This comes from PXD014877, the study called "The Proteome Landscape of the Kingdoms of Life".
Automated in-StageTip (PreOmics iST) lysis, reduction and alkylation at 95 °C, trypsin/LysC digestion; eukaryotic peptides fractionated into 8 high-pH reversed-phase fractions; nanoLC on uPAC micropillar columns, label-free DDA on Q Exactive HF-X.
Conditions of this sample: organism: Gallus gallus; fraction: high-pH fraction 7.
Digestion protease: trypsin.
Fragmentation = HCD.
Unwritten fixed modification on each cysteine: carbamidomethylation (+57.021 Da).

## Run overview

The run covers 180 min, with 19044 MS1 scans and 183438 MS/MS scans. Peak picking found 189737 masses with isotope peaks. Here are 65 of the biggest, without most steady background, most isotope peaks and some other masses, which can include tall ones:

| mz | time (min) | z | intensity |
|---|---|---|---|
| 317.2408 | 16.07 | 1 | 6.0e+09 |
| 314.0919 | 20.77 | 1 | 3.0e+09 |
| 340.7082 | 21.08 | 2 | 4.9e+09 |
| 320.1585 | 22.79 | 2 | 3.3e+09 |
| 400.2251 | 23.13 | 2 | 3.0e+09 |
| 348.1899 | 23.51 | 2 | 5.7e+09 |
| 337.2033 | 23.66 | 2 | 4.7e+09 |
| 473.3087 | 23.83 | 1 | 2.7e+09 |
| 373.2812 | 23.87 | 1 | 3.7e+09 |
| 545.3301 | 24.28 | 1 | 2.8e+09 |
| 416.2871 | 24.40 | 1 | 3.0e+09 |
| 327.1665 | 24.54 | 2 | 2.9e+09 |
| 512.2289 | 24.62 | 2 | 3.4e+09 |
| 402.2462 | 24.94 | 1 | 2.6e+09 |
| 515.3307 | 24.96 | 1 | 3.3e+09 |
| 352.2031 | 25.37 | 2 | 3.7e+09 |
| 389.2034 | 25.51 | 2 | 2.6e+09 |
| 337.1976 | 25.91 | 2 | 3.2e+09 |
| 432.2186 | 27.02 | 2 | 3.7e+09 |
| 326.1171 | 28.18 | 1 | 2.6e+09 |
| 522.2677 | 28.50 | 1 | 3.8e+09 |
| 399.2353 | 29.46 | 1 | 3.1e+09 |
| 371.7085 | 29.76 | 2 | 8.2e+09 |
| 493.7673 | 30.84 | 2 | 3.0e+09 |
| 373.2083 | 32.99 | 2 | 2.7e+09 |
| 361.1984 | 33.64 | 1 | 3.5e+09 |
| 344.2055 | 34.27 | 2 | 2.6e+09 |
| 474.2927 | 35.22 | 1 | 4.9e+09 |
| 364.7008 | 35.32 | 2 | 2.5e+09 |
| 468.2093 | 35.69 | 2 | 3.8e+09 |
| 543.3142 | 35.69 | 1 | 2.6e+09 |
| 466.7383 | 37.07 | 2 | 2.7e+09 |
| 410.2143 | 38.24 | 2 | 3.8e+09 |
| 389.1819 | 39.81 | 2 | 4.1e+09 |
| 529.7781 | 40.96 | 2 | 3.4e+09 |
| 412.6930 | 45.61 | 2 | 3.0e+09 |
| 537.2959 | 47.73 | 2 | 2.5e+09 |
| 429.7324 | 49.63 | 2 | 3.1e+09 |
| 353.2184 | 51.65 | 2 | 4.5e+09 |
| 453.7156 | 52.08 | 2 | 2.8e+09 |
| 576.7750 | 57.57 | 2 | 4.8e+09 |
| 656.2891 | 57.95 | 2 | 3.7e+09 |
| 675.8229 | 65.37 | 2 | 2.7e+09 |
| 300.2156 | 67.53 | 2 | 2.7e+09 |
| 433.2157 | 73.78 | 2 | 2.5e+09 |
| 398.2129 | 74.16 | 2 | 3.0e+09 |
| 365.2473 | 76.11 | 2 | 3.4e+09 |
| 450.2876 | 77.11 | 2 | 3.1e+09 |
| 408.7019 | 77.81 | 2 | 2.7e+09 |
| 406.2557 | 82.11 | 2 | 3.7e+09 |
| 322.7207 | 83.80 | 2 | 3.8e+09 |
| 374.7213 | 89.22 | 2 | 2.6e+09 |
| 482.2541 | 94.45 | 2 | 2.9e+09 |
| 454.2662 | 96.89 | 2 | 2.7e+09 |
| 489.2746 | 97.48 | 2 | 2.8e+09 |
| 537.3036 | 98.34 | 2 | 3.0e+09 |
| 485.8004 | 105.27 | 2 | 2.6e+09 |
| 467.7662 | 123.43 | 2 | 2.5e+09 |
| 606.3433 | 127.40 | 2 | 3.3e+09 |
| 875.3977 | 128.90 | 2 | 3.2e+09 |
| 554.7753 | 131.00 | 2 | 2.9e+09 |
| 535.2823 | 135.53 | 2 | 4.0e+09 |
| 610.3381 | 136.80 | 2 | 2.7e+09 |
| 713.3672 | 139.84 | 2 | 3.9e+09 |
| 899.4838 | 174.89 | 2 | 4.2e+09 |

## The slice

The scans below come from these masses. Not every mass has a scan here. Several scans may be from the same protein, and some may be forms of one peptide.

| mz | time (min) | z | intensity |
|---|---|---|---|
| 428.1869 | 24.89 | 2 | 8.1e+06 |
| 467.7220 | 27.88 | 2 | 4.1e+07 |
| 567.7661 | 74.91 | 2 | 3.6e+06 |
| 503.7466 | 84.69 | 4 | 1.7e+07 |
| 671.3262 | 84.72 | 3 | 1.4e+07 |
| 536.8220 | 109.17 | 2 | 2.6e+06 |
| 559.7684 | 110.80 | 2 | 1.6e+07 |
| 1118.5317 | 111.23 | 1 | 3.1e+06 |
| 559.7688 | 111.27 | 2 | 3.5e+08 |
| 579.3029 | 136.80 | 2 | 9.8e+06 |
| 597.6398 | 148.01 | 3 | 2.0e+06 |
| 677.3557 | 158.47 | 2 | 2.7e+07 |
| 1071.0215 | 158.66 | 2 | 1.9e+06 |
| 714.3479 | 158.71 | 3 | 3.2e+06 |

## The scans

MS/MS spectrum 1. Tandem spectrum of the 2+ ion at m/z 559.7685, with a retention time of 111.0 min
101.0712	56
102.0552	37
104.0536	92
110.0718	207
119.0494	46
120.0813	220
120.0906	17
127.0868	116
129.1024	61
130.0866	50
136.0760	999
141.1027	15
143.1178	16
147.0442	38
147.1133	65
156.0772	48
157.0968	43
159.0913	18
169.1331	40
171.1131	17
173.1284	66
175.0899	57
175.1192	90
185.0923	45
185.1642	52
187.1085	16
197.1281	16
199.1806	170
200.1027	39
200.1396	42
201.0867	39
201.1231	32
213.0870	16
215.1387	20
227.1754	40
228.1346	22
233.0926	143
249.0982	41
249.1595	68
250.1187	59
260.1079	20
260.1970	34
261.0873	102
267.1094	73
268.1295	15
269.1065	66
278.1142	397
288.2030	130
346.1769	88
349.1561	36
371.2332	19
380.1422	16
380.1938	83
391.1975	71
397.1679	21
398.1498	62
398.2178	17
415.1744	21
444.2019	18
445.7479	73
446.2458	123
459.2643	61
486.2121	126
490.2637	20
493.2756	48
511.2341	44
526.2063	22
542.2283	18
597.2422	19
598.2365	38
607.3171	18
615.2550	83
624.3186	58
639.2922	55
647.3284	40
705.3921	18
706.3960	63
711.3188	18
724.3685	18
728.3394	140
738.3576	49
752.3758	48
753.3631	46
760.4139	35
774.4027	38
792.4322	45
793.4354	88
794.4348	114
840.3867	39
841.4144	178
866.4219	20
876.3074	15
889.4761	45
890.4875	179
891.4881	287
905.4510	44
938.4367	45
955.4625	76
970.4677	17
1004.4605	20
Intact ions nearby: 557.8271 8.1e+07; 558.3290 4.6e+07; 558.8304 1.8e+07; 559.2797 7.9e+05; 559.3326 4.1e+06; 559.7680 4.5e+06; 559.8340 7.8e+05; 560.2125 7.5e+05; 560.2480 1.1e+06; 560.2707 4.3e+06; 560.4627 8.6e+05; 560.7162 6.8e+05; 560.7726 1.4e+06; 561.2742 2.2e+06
Top hit: YNLLEHMQA
Confidence: firm, 99%
Also possible: none
Peaks accounted for: 136.0760 imm Y; 278.1142 b2+; 110.0718 imm H; 841.4144 y7+; 199.1806 int. LL-CO; 728.3394 y6+; 486.2121 y4+; 261.0873 b2-NH3+; 104.0536 imm M; 615.2550 y5+; 380.1938 int. LEH; 955.4625 y8+; 267.1094 int. EH; 391.1975 b3+; 269.1065 int. HM; 398.1498 int. EHM; 250.1187 a2+; 101.0712 imm Q; 493.2756 int. LLEH; 752.3758 b6-H2O+; 753.3631 b6-NH3+; 938.4367 y8-NH3+; 511.2341 int. LEHM; 200.1396 int. NL-CO; 249.0982 int. EH-H2O; 227.1754 int. LL; 201.0867 y2-NH3+; 200.1027 y2-H2O+; 598.2365 y5-NH3+; 102.0552 imm E; 349.1561 y3+; 526.2063 int. EHMQ; 228.1346 int. NL; 397.1679 int. HMQ; 260.1079 int. MQ; 597.2422 y5-H2O+; 711.3188 y6-NH3+

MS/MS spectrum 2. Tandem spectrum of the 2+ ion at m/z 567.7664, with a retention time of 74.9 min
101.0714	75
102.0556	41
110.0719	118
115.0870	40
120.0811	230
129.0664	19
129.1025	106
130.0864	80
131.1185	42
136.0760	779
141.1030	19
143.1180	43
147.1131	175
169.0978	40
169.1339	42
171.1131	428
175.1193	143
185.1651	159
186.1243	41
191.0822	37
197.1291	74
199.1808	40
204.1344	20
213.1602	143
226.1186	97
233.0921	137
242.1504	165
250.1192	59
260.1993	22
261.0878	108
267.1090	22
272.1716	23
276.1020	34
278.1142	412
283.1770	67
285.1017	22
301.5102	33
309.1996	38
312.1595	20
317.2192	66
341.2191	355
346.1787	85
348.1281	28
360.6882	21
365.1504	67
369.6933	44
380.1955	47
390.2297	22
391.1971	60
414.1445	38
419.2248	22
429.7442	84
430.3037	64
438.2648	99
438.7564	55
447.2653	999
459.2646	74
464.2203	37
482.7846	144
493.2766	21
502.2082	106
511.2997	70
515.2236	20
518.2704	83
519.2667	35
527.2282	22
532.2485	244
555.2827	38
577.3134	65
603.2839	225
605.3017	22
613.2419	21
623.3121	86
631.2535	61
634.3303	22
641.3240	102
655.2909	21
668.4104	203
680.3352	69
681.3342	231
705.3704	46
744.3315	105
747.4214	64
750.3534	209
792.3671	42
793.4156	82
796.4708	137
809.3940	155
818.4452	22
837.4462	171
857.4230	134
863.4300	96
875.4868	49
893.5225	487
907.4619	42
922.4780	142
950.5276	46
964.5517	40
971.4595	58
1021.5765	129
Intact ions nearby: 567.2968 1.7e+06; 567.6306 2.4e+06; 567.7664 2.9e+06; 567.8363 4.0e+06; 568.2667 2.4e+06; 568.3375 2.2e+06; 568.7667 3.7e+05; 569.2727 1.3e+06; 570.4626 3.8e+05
Compared with scan 1, this peptide measures about 16.00 Da heavier. Shared peaks include scan 1's b2+ and b3+. Moved by the same mass: scan 1's y3+ to 365.1504, y4+ to 502.2082, y5+ to 631.2535, y6+ to 744.3315, y7+ to 857.4230.
Top hit: YNLLEHM(ox)QA
Confidence: good, 90%
Also possible: none
Peaks accounted for: 136.0760 imm Y; 278.1142 b2+; 857.4230 y7+; 110.0719 imm H; 261.0878 b2-NH3+; 502.2082 y4+; 744.3315 y6+; 101.0714 imm Q; 680.3352 y6-CH4SO+; 365.1504 y3+; 631.2535 y5+; 391.1971 b3+; 250.1192 a2+; 971.4595 y8+; 907.4619 y8-CH4SO+; 102.0556 imm E; 348.1281 y3-NH3+; 613.2419 y5-H2O+

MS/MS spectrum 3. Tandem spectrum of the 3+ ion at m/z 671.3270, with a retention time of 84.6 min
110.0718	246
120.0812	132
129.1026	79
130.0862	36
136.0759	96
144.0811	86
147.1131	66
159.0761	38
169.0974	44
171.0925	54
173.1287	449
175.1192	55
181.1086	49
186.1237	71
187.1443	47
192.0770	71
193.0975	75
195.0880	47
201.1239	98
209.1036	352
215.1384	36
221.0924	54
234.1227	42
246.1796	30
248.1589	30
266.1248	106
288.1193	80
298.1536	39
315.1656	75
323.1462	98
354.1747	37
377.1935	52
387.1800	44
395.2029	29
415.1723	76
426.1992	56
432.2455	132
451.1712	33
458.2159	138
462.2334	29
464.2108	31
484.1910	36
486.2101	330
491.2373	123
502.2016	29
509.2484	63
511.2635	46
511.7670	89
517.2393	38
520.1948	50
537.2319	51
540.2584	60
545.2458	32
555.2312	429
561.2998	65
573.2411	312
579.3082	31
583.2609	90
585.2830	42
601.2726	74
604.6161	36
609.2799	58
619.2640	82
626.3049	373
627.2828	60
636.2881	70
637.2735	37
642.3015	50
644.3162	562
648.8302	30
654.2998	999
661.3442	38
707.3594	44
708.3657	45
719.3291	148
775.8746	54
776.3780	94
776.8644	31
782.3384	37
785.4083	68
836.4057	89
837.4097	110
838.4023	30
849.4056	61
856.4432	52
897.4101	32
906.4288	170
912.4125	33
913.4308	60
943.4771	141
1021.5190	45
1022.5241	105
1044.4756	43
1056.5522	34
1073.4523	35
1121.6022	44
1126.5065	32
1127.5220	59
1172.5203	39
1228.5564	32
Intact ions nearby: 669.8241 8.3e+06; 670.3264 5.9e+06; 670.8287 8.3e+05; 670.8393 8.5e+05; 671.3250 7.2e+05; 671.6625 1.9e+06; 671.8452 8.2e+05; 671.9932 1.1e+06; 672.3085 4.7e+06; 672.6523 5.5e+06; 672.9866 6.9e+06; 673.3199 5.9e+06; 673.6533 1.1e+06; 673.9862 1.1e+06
Top hit: SINFLHQVCHDQTPSTK
Confidence: firm, 99%
Also possible: none
Peaks accounted for: 644.3162 y6-NH3+; 173.1287 a2+; 110.0718 imm H; 906.4288 y15++; 719.3291 y12++; 120.0812 imm F; 432.2455 y4+; 201.1239 b2+; 776.3780 y7+; 129.1026 y1-H2O+; 315.1656 b3+; 147.1131 y1+; 849.4056 y14++; 913.4308 y8+; 775.8746 y13++; 537.2319 y9++; 1172.5203 y10+; 661.3442 y6+; 782.3384 b13-NH3++; 130.0862 y1-NH3+; 604.6161 y15+++; 1073.4523 y9+; 897.4101 y15-H2O++; 248.1589 y2+; 462.2334 b4+

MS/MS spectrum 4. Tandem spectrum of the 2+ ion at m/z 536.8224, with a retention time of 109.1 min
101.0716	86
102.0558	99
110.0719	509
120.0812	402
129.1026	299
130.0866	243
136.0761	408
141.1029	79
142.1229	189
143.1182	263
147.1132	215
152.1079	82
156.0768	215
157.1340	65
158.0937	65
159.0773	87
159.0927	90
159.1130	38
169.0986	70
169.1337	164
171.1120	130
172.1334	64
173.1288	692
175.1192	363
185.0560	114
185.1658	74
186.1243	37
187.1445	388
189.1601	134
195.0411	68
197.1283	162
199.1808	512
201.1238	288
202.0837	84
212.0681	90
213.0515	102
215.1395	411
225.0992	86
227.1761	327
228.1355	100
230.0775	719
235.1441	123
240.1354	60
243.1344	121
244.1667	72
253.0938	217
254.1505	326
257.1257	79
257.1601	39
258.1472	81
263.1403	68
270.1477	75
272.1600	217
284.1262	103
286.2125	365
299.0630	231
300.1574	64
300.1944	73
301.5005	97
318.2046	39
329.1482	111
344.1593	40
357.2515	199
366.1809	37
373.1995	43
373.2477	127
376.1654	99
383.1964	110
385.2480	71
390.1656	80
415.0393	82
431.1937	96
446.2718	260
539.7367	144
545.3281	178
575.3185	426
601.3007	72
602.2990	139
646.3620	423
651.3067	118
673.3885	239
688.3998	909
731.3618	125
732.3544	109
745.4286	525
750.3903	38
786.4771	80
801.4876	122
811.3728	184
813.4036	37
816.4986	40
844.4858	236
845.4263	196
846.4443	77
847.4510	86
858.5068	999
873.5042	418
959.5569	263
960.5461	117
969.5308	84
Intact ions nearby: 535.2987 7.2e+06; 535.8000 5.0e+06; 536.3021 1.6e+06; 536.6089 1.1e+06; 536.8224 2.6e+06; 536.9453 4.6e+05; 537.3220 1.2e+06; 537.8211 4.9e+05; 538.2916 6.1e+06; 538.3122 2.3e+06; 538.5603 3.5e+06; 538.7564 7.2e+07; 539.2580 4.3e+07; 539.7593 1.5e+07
Top hit: LTGILETAVR
Confidence: firm, 99%
Also possible: none
Peaks accounted for: 858.5068 y8+; 688.3998 y6+; 575.3185 y5+; 215.1395 b2+; 187.1445 a2+; 175.1192 y1+; 254.1505 b3-H2O+; 959.5569 y9+; 446.2718 y4+; 272.1600 b3+; 357.2515 a4+; 197.1283 b2-H2O+; 801.4876 y7+; 102.0558 imm E; 244.1667 a3+; 385.2480 b4+; 158.0937 y1-NH3+; 257.1601 y2-NH3+

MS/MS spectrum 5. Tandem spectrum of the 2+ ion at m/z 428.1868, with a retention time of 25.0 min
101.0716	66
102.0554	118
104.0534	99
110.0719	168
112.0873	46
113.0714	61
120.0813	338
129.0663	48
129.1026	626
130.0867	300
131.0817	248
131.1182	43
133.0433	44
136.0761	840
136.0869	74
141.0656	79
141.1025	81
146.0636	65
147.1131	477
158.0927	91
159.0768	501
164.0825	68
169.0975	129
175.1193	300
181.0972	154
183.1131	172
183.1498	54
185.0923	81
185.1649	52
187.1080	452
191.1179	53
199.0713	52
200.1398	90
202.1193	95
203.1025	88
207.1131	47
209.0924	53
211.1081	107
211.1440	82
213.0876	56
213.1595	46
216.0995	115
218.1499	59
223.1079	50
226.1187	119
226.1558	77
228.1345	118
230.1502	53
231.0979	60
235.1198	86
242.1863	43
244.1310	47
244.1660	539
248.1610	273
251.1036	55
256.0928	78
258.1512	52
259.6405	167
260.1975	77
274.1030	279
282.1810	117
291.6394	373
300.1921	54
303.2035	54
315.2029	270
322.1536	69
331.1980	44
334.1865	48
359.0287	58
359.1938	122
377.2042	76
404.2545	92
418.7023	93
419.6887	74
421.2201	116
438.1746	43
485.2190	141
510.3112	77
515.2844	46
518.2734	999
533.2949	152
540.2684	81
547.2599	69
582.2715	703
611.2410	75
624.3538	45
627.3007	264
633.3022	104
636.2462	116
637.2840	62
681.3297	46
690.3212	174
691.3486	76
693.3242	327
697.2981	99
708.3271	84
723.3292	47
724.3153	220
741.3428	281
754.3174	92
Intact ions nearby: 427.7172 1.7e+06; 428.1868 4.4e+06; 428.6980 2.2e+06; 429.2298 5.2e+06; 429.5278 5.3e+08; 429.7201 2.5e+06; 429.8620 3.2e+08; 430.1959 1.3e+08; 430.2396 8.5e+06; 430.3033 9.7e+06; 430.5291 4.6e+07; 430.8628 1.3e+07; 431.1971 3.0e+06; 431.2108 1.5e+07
Top hit: TGDPYM(ox)R
Confidence: firm, 99%
Also possible: none
Peaks accounted for: 518.2734 y4-CH4SO+; 136.0761 imm Y; 582.2715 y4+; 159.0768 b2+; 291.6394 y4++; 175.1193 y1+; 274.1030 b3+; 131.0817 a2+; 690.3212 y6-CH4SO+; 259.6405 y4-CH4SO++; 485.2190 y3+; 421.2201 y3-CH4SO+; 633.3022 y5-CH4SO+; 697.2981 y5+; 104.0534 imm M; 754.3174 y6+; 158.0927 y1-NH3+; 141.0656 b2-H2O+; 256.0928 b3-H2O+; 322.1536 y2+; 112.0873 imm R-NH3

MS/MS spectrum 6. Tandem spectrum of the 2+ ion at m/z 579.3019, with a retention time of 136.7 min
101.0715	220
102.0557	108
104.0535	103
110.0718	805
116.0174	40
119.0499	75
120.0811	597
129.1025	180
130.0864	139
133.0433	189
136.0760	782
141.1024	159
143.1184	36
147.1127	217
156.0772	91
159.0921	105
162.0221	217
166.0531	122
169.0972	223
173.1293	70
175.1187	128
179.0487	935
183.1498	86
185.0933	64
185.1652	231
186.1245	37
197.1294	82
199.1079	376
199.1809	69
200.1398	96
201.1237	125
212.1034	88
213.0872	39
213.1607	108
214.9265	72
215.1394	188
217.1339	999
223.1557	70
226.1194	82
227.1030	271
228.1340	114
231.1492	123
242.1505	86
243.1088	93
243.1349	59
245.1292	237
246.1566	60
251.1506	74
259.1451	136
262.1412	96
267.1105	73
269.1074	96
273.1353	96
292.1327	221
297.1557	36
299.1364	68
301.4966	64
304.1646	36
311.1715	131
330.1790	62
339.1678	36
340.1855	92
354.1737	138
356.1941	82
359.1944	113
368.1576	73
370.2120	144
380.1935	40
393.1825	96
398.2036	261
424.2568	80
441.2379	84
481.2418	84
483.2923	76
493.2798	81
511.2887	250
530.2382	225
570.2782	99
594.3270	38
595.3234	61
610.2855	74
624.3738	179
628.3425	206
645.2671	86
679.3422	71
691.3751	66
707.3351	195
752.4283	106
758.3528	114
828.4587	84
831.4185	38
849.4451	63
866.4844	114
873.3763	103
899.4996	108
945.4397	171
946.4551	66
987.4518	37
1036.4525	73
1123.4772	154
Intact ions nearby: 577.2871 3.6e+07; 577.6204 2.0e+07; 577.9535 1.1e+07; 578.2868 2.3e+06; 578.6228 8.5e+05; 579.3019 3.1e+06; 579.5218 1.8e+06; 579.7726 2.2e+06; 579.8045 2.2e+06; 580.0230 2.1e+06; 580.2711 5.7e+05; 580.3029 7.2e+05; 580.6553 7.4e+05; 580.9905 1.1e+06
Top hit: SPNVLLQNLC
Confidence: firm, 99%
Also possible: none
Peaks accounted for: 179.0487 y1+; 398.2036 b4+; 511.2887 b5+; 292.1327 y2+; 101.0715 imm Q; 133.0433 imm C(cam); 624.3738 b6+; 370.2120 a4+; 866.4844 b8+; 752.4283 b7+; 493.2798 b5-H2O+; 483.2923 a5+; 299.1364 b3+; 185.0933 b2+; 849.4451 b8-NH3+; 380.1935 b4-H2O+

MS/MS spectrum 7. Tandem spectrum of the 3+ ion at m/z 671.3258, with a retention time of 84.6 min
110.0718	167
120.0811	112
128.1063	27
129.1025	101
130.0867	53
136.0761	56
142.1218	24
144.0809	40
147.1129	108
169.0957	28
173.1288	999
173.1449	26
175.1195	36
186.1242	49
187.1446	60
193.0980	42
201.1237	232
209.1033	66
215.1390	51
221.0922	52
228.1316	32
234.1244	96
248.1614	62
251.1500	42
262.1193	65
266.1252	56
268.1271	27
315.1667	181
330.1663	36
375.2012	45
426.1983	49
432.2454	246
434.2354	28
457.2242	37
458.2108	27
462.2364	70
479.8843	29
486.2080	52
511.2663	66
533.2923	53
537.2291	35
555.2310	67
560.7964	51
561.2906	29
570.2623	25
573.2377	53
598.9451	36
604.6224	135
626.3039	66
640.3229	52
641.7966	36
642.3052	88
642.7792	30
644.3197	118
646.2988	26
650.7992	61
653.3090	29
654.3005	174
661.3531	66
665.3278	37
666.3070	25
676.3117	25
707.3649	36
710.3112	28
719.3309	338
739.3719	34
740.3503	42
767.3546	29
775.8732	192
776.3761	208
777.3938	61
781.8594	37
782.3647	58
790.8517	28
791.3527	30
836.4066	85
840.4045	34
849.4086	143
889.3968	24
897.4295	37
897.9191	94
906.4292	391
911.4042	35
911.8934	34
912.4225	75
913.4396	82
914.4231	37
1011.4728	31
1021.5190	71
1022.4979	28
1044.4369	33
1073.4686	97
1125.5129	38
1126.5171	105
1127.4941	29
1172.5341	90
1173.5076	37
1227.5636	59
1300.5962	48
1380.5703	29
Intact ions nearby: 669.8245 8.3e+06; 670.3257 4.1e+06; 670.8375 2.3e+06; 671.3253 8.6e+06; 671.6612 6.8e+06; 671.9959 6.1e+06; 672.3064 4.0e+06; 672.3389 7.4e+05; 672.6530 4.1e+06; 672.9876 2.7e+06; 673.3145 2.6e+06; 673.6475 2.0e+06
Same precursor as scan 3 and at about the same time. The peaks in common include that scan's y8+, y9+, y10+, y12++, y13++, y14++, y15++ and y15+++.
Top hit: SINFLHQVCHDQTPSTK
Confidence: firm, 99%
Also possible: none
Peaks accounted for: 173.1288 a2+; 906.4292 y15++; 719.3309 y12++; 432.2454 y4+; 201.1237 b2+; 776.3761 y7+; 775.8732 y13++; 315.1667 b3+; 110.0718 imm H; 849.4086 y14++; 604.6224 y15+++; 644.3197 y6-NH3+; 120.0811 imm F; 147.1129 y1+; 129.1025 y1-H2O+; 1073.4686 y9+; 234.1244 int. NF-CO; 897.9191 y15-NH3++; 1172.5341 y10+; 913.4396 y8+; 462.2364 b4+; 661.3531 y6+; 262.1193 int. NF; 248.1614 y2+; 650.7992 y11++; 782.3647 b13-H2O++ isotope; 266.1252 int. HQ; 130.0867 y1-NH3+; 533.2923 y5+; 1300.5962 y11+; 375.2012 int. INF; 740.3503 b12++; 251.1500 int. LH; 665.3278 parent-H2O+++; 457.2242 y8++; 897.4295 y15-H2O++; 781.8594 b13-H2O++; 641.7966 y11-H2O++; 840.4045 y14-H2O++; 767.3546 y13-NH3++; 676.3117 b11++

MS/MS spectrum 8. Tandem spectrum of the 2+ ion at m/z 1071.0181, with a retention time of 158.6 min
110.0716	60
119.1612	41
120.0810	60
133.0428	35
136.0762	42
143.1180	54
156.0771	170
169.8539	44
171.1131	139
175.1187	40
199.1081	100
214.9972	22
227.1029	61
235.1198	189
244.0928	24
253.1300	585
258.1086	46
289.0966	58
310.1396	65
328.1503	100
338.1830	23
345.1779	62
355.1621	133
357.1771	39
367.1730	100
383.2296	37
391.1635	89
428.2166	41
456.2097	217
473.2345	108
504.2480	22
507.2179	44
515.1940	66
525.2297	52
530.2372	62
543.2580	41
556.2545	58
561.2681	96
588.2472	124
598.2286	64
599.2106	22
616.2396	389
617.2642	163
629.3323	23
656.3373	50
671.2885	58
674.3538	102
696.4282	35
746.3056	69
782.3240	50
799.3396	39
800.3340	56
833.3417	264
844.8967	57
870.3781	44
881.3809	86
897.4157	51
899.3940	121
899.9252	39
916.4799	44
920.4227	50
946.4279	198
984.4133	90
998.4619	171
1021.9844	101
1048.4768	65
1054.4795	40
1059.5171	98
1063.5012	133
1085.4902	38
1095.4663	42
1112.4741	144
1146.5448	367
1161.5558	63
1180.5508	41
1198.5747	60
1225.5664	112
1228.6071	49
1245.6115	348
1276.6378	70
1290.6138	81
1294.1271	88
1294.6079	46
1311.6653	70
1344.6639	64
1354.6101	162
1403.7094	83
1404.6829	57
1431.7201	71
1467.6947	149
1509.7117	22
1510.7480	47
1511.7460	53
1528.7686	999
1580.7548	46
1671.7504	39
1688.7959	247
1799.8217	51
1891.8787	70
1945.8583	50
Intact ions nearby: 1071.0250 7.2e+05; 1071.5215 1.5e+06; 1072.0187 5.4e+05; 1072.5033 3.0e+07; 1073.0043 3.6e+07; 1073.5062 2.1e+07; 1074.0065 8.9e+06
Top hit: AVFDQIIELQNAQDAM(ox)YR
Confidence: firm, 99%
Also possible: none
Peaks accounted for: 1354.6101 y11+; 1467.6947 y12+; 1112.4741 y9+; 171.1131 b2+; 1225.5664 y10+; 674.3538 b6+; 561.2681 b5+; 984.4133 y8+; 1290.6138 y11-CH4SO+; 1048.4768 y9-CH4SO+; 120.0810 imm F; 556.2545 y4+; 671.2885 y5+; 143.1180 a2+; 920.4227 y8-CH4SO+; 782.3240 y6-NH3+; 656.3373 b6-H2O+; 916.4799 b8+; 870.3781 y7+; 1095.4663 y9-NH3+; 136.0762 imm Y; 543.2580 b5-H2O+; 175.1187 y1+; 799.3396 y6+; 338.1830 y2+

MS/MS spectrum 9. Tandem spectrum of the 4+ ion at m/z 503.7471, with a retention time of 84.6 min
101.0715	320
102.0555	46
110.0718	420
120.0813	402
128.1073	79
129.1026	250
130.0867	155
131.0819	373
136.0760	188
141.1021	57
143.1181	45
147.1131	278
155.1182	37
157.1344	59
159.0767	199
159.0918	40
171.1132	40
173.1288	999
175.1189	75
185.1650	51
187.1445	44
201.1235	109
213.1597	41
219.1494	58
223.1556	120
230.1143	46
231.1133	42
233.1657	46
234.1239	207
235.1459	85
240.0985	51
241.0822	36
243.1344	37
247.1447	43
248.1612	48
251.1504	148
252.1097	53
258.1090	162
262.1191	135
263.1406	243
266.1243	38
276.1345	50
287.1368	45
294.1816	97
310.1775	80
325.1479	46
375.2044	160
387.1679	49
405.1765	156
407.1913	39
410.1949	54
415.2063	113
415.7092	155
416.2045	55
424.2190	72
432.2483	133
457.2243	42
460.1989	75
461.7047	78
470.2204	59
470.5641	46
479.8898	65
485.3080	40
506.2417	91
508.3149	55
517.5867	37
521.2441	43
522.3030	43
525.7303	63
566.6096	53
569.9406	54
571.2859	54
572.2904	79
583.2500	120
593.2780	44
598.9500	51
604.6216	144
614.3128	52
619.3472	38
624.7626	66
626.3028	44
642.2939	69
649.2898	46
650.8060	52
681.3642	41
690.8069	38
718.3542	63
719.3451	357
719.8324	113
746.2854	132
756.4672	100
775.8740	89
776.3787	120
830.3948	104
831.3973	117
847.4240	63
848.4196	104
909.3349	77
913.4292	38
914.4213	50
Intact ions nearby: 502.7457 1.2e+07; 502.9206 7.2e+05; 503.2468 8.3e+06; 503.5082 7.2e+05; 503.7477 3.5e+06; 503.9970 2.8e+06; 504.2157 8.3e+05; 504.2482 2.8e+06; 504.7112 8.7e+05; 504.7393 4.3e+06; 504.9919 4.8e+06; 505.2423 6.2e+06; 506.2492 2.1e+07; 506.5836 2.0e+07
Same neutral mass as scan 3, at another charge and at about the same time. The peaks in common include scan 3's b2+, y1+, y2+, y4+, y7+, y8+, y13++ and y15+++.
Top hit: SINFLHQVCHDQTPSTK
Confidence: firm, 99%
Also possible: none
Peaks accounted for: 173.1288 a2+; 110.0718 imm H; 120.0813 imm F; 101.0715 imm Q; 147.1131 y1+; 129.1026 y1-H2O+; 375.2044 int. INF; 130.0867 y1-NH3+; 604.6216 y15+++; 432.2483 y4+; 776.3787 y7+; 201.1235 b2+; 830.3948 b14-H2O++; 775.8740 y13++; 642.2939 y11-NH3++; 479.8898 y12+++; 566.6096 y14+++; 650.8060 y11++; 248.1612 y2+; 457.2243 y8++; 159.0918 y3-H2O++; 913.4292 y8+; 517.5867 y13+++

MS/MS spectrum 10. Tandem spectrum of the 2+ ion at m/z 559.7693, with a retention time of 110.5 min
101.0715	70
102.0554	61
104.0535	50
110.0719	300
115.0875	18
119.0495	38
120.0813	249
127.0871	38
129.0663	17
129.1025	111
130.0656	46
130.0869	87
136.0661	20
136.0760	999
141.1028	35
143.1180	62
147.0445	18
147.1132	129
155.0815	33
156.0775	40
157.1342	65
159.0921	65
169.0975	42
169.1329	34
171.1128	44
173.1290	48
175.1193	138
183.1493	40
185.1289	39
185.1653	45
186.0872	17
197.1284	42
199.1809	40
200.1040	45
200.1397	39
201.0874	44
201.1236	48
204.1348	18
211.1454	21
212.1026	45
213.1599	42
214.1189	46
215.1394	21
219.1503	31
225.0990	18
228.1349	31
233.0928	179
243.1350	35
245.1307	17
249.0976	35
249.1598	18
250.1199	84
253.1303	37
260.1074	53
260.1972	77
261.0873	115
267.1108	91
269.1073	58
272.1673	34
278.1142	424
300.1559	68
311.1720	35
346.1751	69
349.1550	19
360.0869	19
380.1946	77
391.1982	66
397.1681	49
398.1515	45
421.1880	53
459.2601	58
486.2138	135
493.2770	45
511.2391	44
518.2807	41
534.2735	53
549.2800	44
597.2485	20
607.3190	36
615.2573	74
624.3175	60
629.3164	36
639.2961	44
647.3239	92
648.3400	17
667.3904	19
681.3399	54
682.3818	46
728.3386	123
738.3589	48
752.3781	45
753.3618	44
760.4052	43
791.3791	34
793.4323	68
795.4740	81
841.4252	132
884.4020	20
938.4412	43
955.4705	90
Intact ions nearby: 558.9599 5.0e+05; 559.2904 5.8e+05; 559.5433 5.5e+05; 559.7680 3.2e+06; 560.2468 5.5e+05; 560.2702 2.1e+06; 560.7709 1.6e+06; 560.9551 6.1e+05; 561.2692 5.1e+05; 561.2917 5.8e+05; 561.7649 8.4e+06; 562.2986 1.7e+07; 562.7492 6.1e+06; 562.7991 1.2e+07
The same precursor as scan 1. The peaks in common include that scan's b2+, b3+, y3+, y4+, y5+, y6+, y7+ and y8+.
Top hit: YNLLEHMQA
Confidence: firm, 99%
Also possible: none
Peaks accounted for: 136.0760 imm Y; 278.1142 b2+; 110.0719 imm H; 486.2138 y4+; 841.4252 y7+; 728.3386 y6+; 261.0873 b2-NH3+; 267.1108 int. EH; 955.4705 y8+; 250.1199 a2+; 380.1946 int. LEH; 615.2573 y5+; 101.0715 imm Q; 391.1982 b3+; 102.0554 imm E; 269.1073 int. HM; 260.1074 int. MQ; 104.0535 imm M; 397.1681 int. HMQ; 493.2770 int. LLEH; 752.3781 b6-H2O+; 200.1040 y2-H2O+; 398.1515 int. EHM; 201.0874 y2-NH3+; 753.3618 b6-NH3+; 938.4412 y8-NH3+; 200.1397 int. NL-CO; 249.0976 int. EH-H2O; 243.1350 int. LE; 228.1349 int. NL; 215.1394 int. LE-CO; 884.4020 b7-NH3+; 597.2485 y5-H2O+; 349.1550 y3+

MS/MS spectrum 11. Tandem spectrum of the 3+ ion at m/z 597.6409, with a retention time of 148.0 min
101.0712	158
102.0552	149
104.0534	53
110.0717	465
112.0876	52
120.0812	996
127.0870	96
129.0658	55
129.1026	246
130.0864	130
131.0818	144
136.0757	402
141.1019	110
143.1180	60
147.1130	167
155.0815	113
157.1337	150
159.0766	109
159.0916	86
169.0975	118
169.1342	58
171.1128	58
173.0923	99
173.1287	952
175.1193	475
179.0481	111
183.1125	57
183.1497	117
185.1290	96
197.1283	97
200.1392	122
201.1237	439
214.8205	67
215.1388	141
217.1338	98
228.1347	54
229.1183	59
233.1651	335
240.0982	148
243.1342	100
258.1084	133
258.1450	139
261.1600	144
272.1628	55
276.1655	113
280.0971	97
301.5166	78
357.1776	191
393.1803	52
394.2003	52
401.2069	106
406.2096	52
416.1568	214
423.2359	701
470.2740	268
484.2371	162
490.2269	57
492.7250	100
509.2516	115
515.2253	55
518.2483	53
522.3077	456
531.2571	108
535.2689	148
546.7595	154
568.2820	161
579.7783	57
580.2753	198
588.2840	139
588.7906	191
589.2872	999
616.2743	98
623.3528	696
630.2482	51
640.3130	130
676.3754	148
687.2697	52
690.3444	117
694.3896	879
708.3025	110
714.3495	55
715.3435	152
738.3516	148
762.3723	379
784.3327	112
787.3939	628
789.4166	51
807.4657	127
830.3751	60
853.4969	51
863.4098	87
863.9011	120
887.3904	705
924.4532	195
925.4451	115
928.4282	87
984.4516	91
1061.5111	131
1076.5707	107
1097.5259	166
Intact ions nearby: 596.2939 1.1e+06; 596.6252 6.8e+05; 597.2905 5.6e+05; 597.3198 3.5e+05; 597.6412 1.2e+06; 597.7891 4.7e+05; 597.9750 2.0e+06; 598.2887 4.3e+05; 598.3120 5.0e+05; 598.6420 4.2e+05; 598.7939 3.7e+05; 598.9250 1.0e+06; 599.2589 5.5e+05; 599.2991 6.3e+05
Top hit: SLDYHVDGPIATVFTR
Confidence: firm, 99%
Also possible: none
Peaks accounted for: 120.0812 imm F; 173.1287 a2+; 694.3896 y6+; 887.3904 b8+; 423.2359 y3+; 623.3528 y5+; 787.3939 y14-NH3++; 175.1193 y1+; 110.0717 imm H; 522.3077 y4+; 201.1237 b2+; 136.0757 imm Y; 416.1568 int. DYH; 1097.5259 b10+; 715.3435 b6+; 157.1337 int. IA-CO; 676.3754 y6-H2O+; 807.4657 y7+; 276.1655 y2+; 155.0815 int. GP; 1076.5707 y10+; 492.7250 b9++; 173.0923 int. AT; 616.2743 b5+; 185.1290 int. IA; 127.0870 int. GP-CO; 984.4516 b9+; 830.3751 b7+; 229.1183 int. LD; 183.1125 b2-H2O+; 272.1628 int. ATV; 515.2253 int. DYHV; 112.0876 imm R-NH3; 406.2096 y3-NH3+

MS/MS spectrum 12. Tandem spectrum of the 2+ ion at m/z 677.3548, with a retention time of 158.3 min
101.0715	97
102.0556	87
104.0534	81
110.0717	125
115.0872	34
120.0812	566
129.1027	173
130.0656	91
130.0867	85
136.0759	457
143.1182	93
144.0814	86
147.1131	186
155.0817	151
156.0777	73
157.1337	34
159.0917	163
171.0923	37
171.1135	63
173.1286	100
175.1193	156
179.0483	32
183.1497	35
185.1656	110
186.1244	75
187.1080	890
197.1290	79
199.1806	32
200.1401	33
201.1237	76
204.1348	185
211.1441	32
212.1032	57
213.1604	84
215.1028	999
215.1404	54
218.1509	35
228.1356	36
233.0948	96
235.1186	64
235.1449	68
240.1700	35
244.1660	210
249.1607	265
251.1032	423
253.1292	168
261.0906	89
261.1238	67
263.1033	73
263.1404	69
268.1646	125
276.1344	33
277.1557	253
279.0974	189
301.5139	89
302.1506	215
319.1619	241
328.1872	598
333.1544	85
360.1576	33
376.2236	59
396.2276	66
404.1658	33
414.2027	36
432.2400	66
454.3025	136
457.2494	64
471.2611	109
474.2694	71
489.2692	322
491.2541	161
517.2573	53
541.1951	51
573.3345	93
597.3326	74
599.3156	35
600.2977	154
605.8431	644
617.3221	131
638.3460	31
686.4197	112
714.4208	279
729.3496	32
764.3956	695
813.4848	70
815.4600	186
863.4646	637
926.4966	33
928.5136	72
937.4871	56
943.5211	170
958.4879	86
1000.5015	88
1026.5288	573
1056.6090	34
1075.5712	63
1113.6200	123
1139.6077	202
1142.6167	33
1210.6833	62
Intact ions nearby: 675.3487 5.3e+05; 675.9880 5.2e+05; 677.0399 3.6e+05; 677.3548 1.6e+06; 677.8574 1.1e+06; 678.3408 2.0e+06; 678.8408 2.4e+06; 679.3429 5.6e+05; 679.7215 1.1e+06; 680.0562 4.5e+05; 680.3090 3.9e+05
Top hit: DVLYVFQGIDGK
Confidence: firm, 99%
Also possible: none
Peaks accounted for: 215.1028 b2+; 187.1080 a2+; 764.3956 y7+; 863.4646 y8+; 328.1872 b3+; 1026.5288 y9+; 120.0812 imm F; 136.0759 imm Y; 489.2692 y5+; 249.1607 int. LY-CO; 277.1557 int. LY; 319.1619 y3+; 1139.6077 y10+; 147.1131 y1+; 204.1348 y2+; 129.1027 y1-H2O+; 491.2541 b4+; 600.2977 y6-NH3+; 617.3221 y6+; 185.1656 int. VL-CO; 471.2611 y5-H2O+; 101.0715 imm Q; 143.1182 int. GI-CO; 130.0867 y1-NH3+; 333.1544 int. FQG; 213.1604 int. VL; 186.1244 y2-H2O+; 263.1404 int. YV; 235.1449 int. YV-CO; 171.1135 int. GI; 376.2236 int. VLY; 414.2027 int. QGID; 599.3156 y6-H2O+; 276.1344 int. FQ

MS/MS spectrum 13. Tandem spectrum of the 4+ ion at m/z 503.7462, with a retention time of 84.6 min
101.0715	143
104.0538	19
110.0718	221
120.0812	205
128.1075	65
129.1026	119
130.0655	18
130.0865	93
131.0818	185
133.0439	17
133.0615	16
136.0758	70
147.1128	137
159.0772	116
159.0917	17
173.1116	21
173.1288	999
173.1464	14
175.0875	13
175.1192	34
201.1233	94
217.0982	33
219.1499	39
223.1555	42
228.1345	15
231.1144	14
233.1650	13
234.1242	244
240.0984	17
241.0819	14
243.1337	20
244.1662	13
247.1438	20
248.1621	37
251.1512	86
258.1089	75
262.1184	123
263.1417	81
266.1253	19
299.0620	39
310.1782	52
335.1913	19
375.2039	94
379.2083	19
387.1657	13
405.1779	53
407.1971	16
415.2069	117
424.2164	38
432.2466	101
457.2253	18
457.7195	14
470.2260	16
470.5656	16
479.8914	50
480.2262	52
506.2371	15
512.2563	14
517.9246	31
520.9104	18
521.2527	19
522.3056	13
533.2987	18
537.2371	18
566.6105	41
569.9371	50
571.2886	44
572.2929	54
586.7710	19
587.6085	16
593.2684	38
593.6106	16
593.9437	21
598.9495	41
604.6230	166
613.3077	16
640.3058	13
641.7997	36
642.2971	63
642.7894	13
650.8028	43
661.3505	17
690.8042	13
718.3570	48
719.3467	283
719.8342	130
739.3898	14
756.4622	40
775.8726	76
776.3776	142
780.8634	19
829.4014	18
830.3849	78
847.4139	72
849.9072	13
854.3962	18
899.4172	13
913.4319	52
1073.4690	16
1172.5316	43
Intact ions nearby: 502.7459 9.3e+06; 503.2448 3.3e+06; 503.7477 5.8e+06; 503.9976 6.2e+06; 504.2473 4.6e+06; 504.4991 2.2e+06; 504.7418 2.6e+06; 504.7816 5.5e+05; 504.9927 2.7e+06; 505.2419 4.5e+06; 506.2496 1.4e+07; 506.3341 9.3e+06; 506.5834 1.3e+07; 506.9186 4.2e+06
The same neutral mass as scan 7, in a different charge state and at about the same time. Shared peaks include scan 7's y7+, y8+, y8++, y9+, y10+, y11++, y13++ and y15+++.
Top hit: SINFLHQVCHDQTPSTK
Confidence: firm, 99%
Also possible: none
Peaks accounted for: 173.1288 a2+; 234.1242 int. NF-CO; 110.0718 imm H; 120.0812 imm F; 604.6230 y15+++; 101.0715 imm Q; 776.3776 y7+; 147.1128 y1+; 262.1184 int. NF; 129.1026 y1-H2O+; 432.2466 y4+; 375.2039 int. INF; 201.1233 b2+; 130.0865 y1-NH3+; 251.1512 int. LH; 830.3849 b14-H2O++; 775.8726 y13++; 642.2971 y11-NH3++; 913.4319 y8+; 480.2262 y12+++ isotope; 479.8914 y12+++; 650.8028 y11++; 1172.5316 y10+; 223.1555 int. LH-CO; 566.6105 y14+++; 248.1621 y2+; 641.7997 y11-H2O++; 266.1253 int. HQ; 379.2083 int. LHQ; 335.1913 y3+; 586.7710 y10++; 533.2987 y5+; 457.2253 y8++; 537.2371 y9++; 661.3505 y6+; 159.0917 y3-H2O++; 133.0439 imm C(cam); 1073.4690 y9+; 228.1345 int. IN

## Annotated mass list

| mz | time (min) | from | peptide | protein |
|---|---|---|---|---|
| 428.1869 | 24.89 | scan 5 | TGDPYM(ox)R | TUBGCP3 |
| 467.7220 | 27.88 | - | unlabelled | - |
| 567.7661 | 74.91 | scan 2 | YNLLEHM(ox)QA | TUBGCP3 |
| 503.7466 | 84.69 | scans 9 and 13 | SINFLHQVCHDQTPSTK | TUBGCP3 |
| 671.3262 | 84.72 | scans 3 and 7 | SINFLHQVCHDQTPSTK | TUBGCP3 |
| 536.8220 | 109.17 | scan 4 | LTGILETAVR | TUBGCP3 |
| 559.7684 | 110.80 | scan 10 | YNLLEHMQA | TUBGCP3 |
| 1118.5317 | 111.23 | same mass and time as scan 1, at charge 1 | YNLLEHMQA | TUBGCP3 |
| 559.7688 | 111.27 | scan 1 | YNLLEHMQA | TUBGCP3 |
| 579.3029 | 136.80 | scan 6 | SPNVLLQNLC | TUBGCP3 |
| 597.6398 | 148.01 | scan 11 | SLDYHVDGPIATVFTR | TUBGCP3 |
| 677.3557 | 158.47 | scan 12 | DVLYVFQGIDGK | TUBGCP3 |
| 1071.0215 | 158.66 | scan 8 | AVFDQIIELQNAQDAM(ox)YR | TUBGCP3 |
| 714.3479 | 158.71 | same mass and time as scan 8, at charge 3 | AVFDQIIELQNAQDAM(ox)YR | TUBGCP3 |

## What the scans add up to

- Scans 1, 2, 3, 4, 5, 6, 7, 8, 9, 10, 11, 12 and 13: 8 peptides of Tubulin gamma complex component 3 (TUBGCP3, A0A8V0YRI2). These scans cover residues 8-17, 217-228, 370-376, 453-469, 517-525, 561-570, 603-618 and 741-758 of its 871 residues.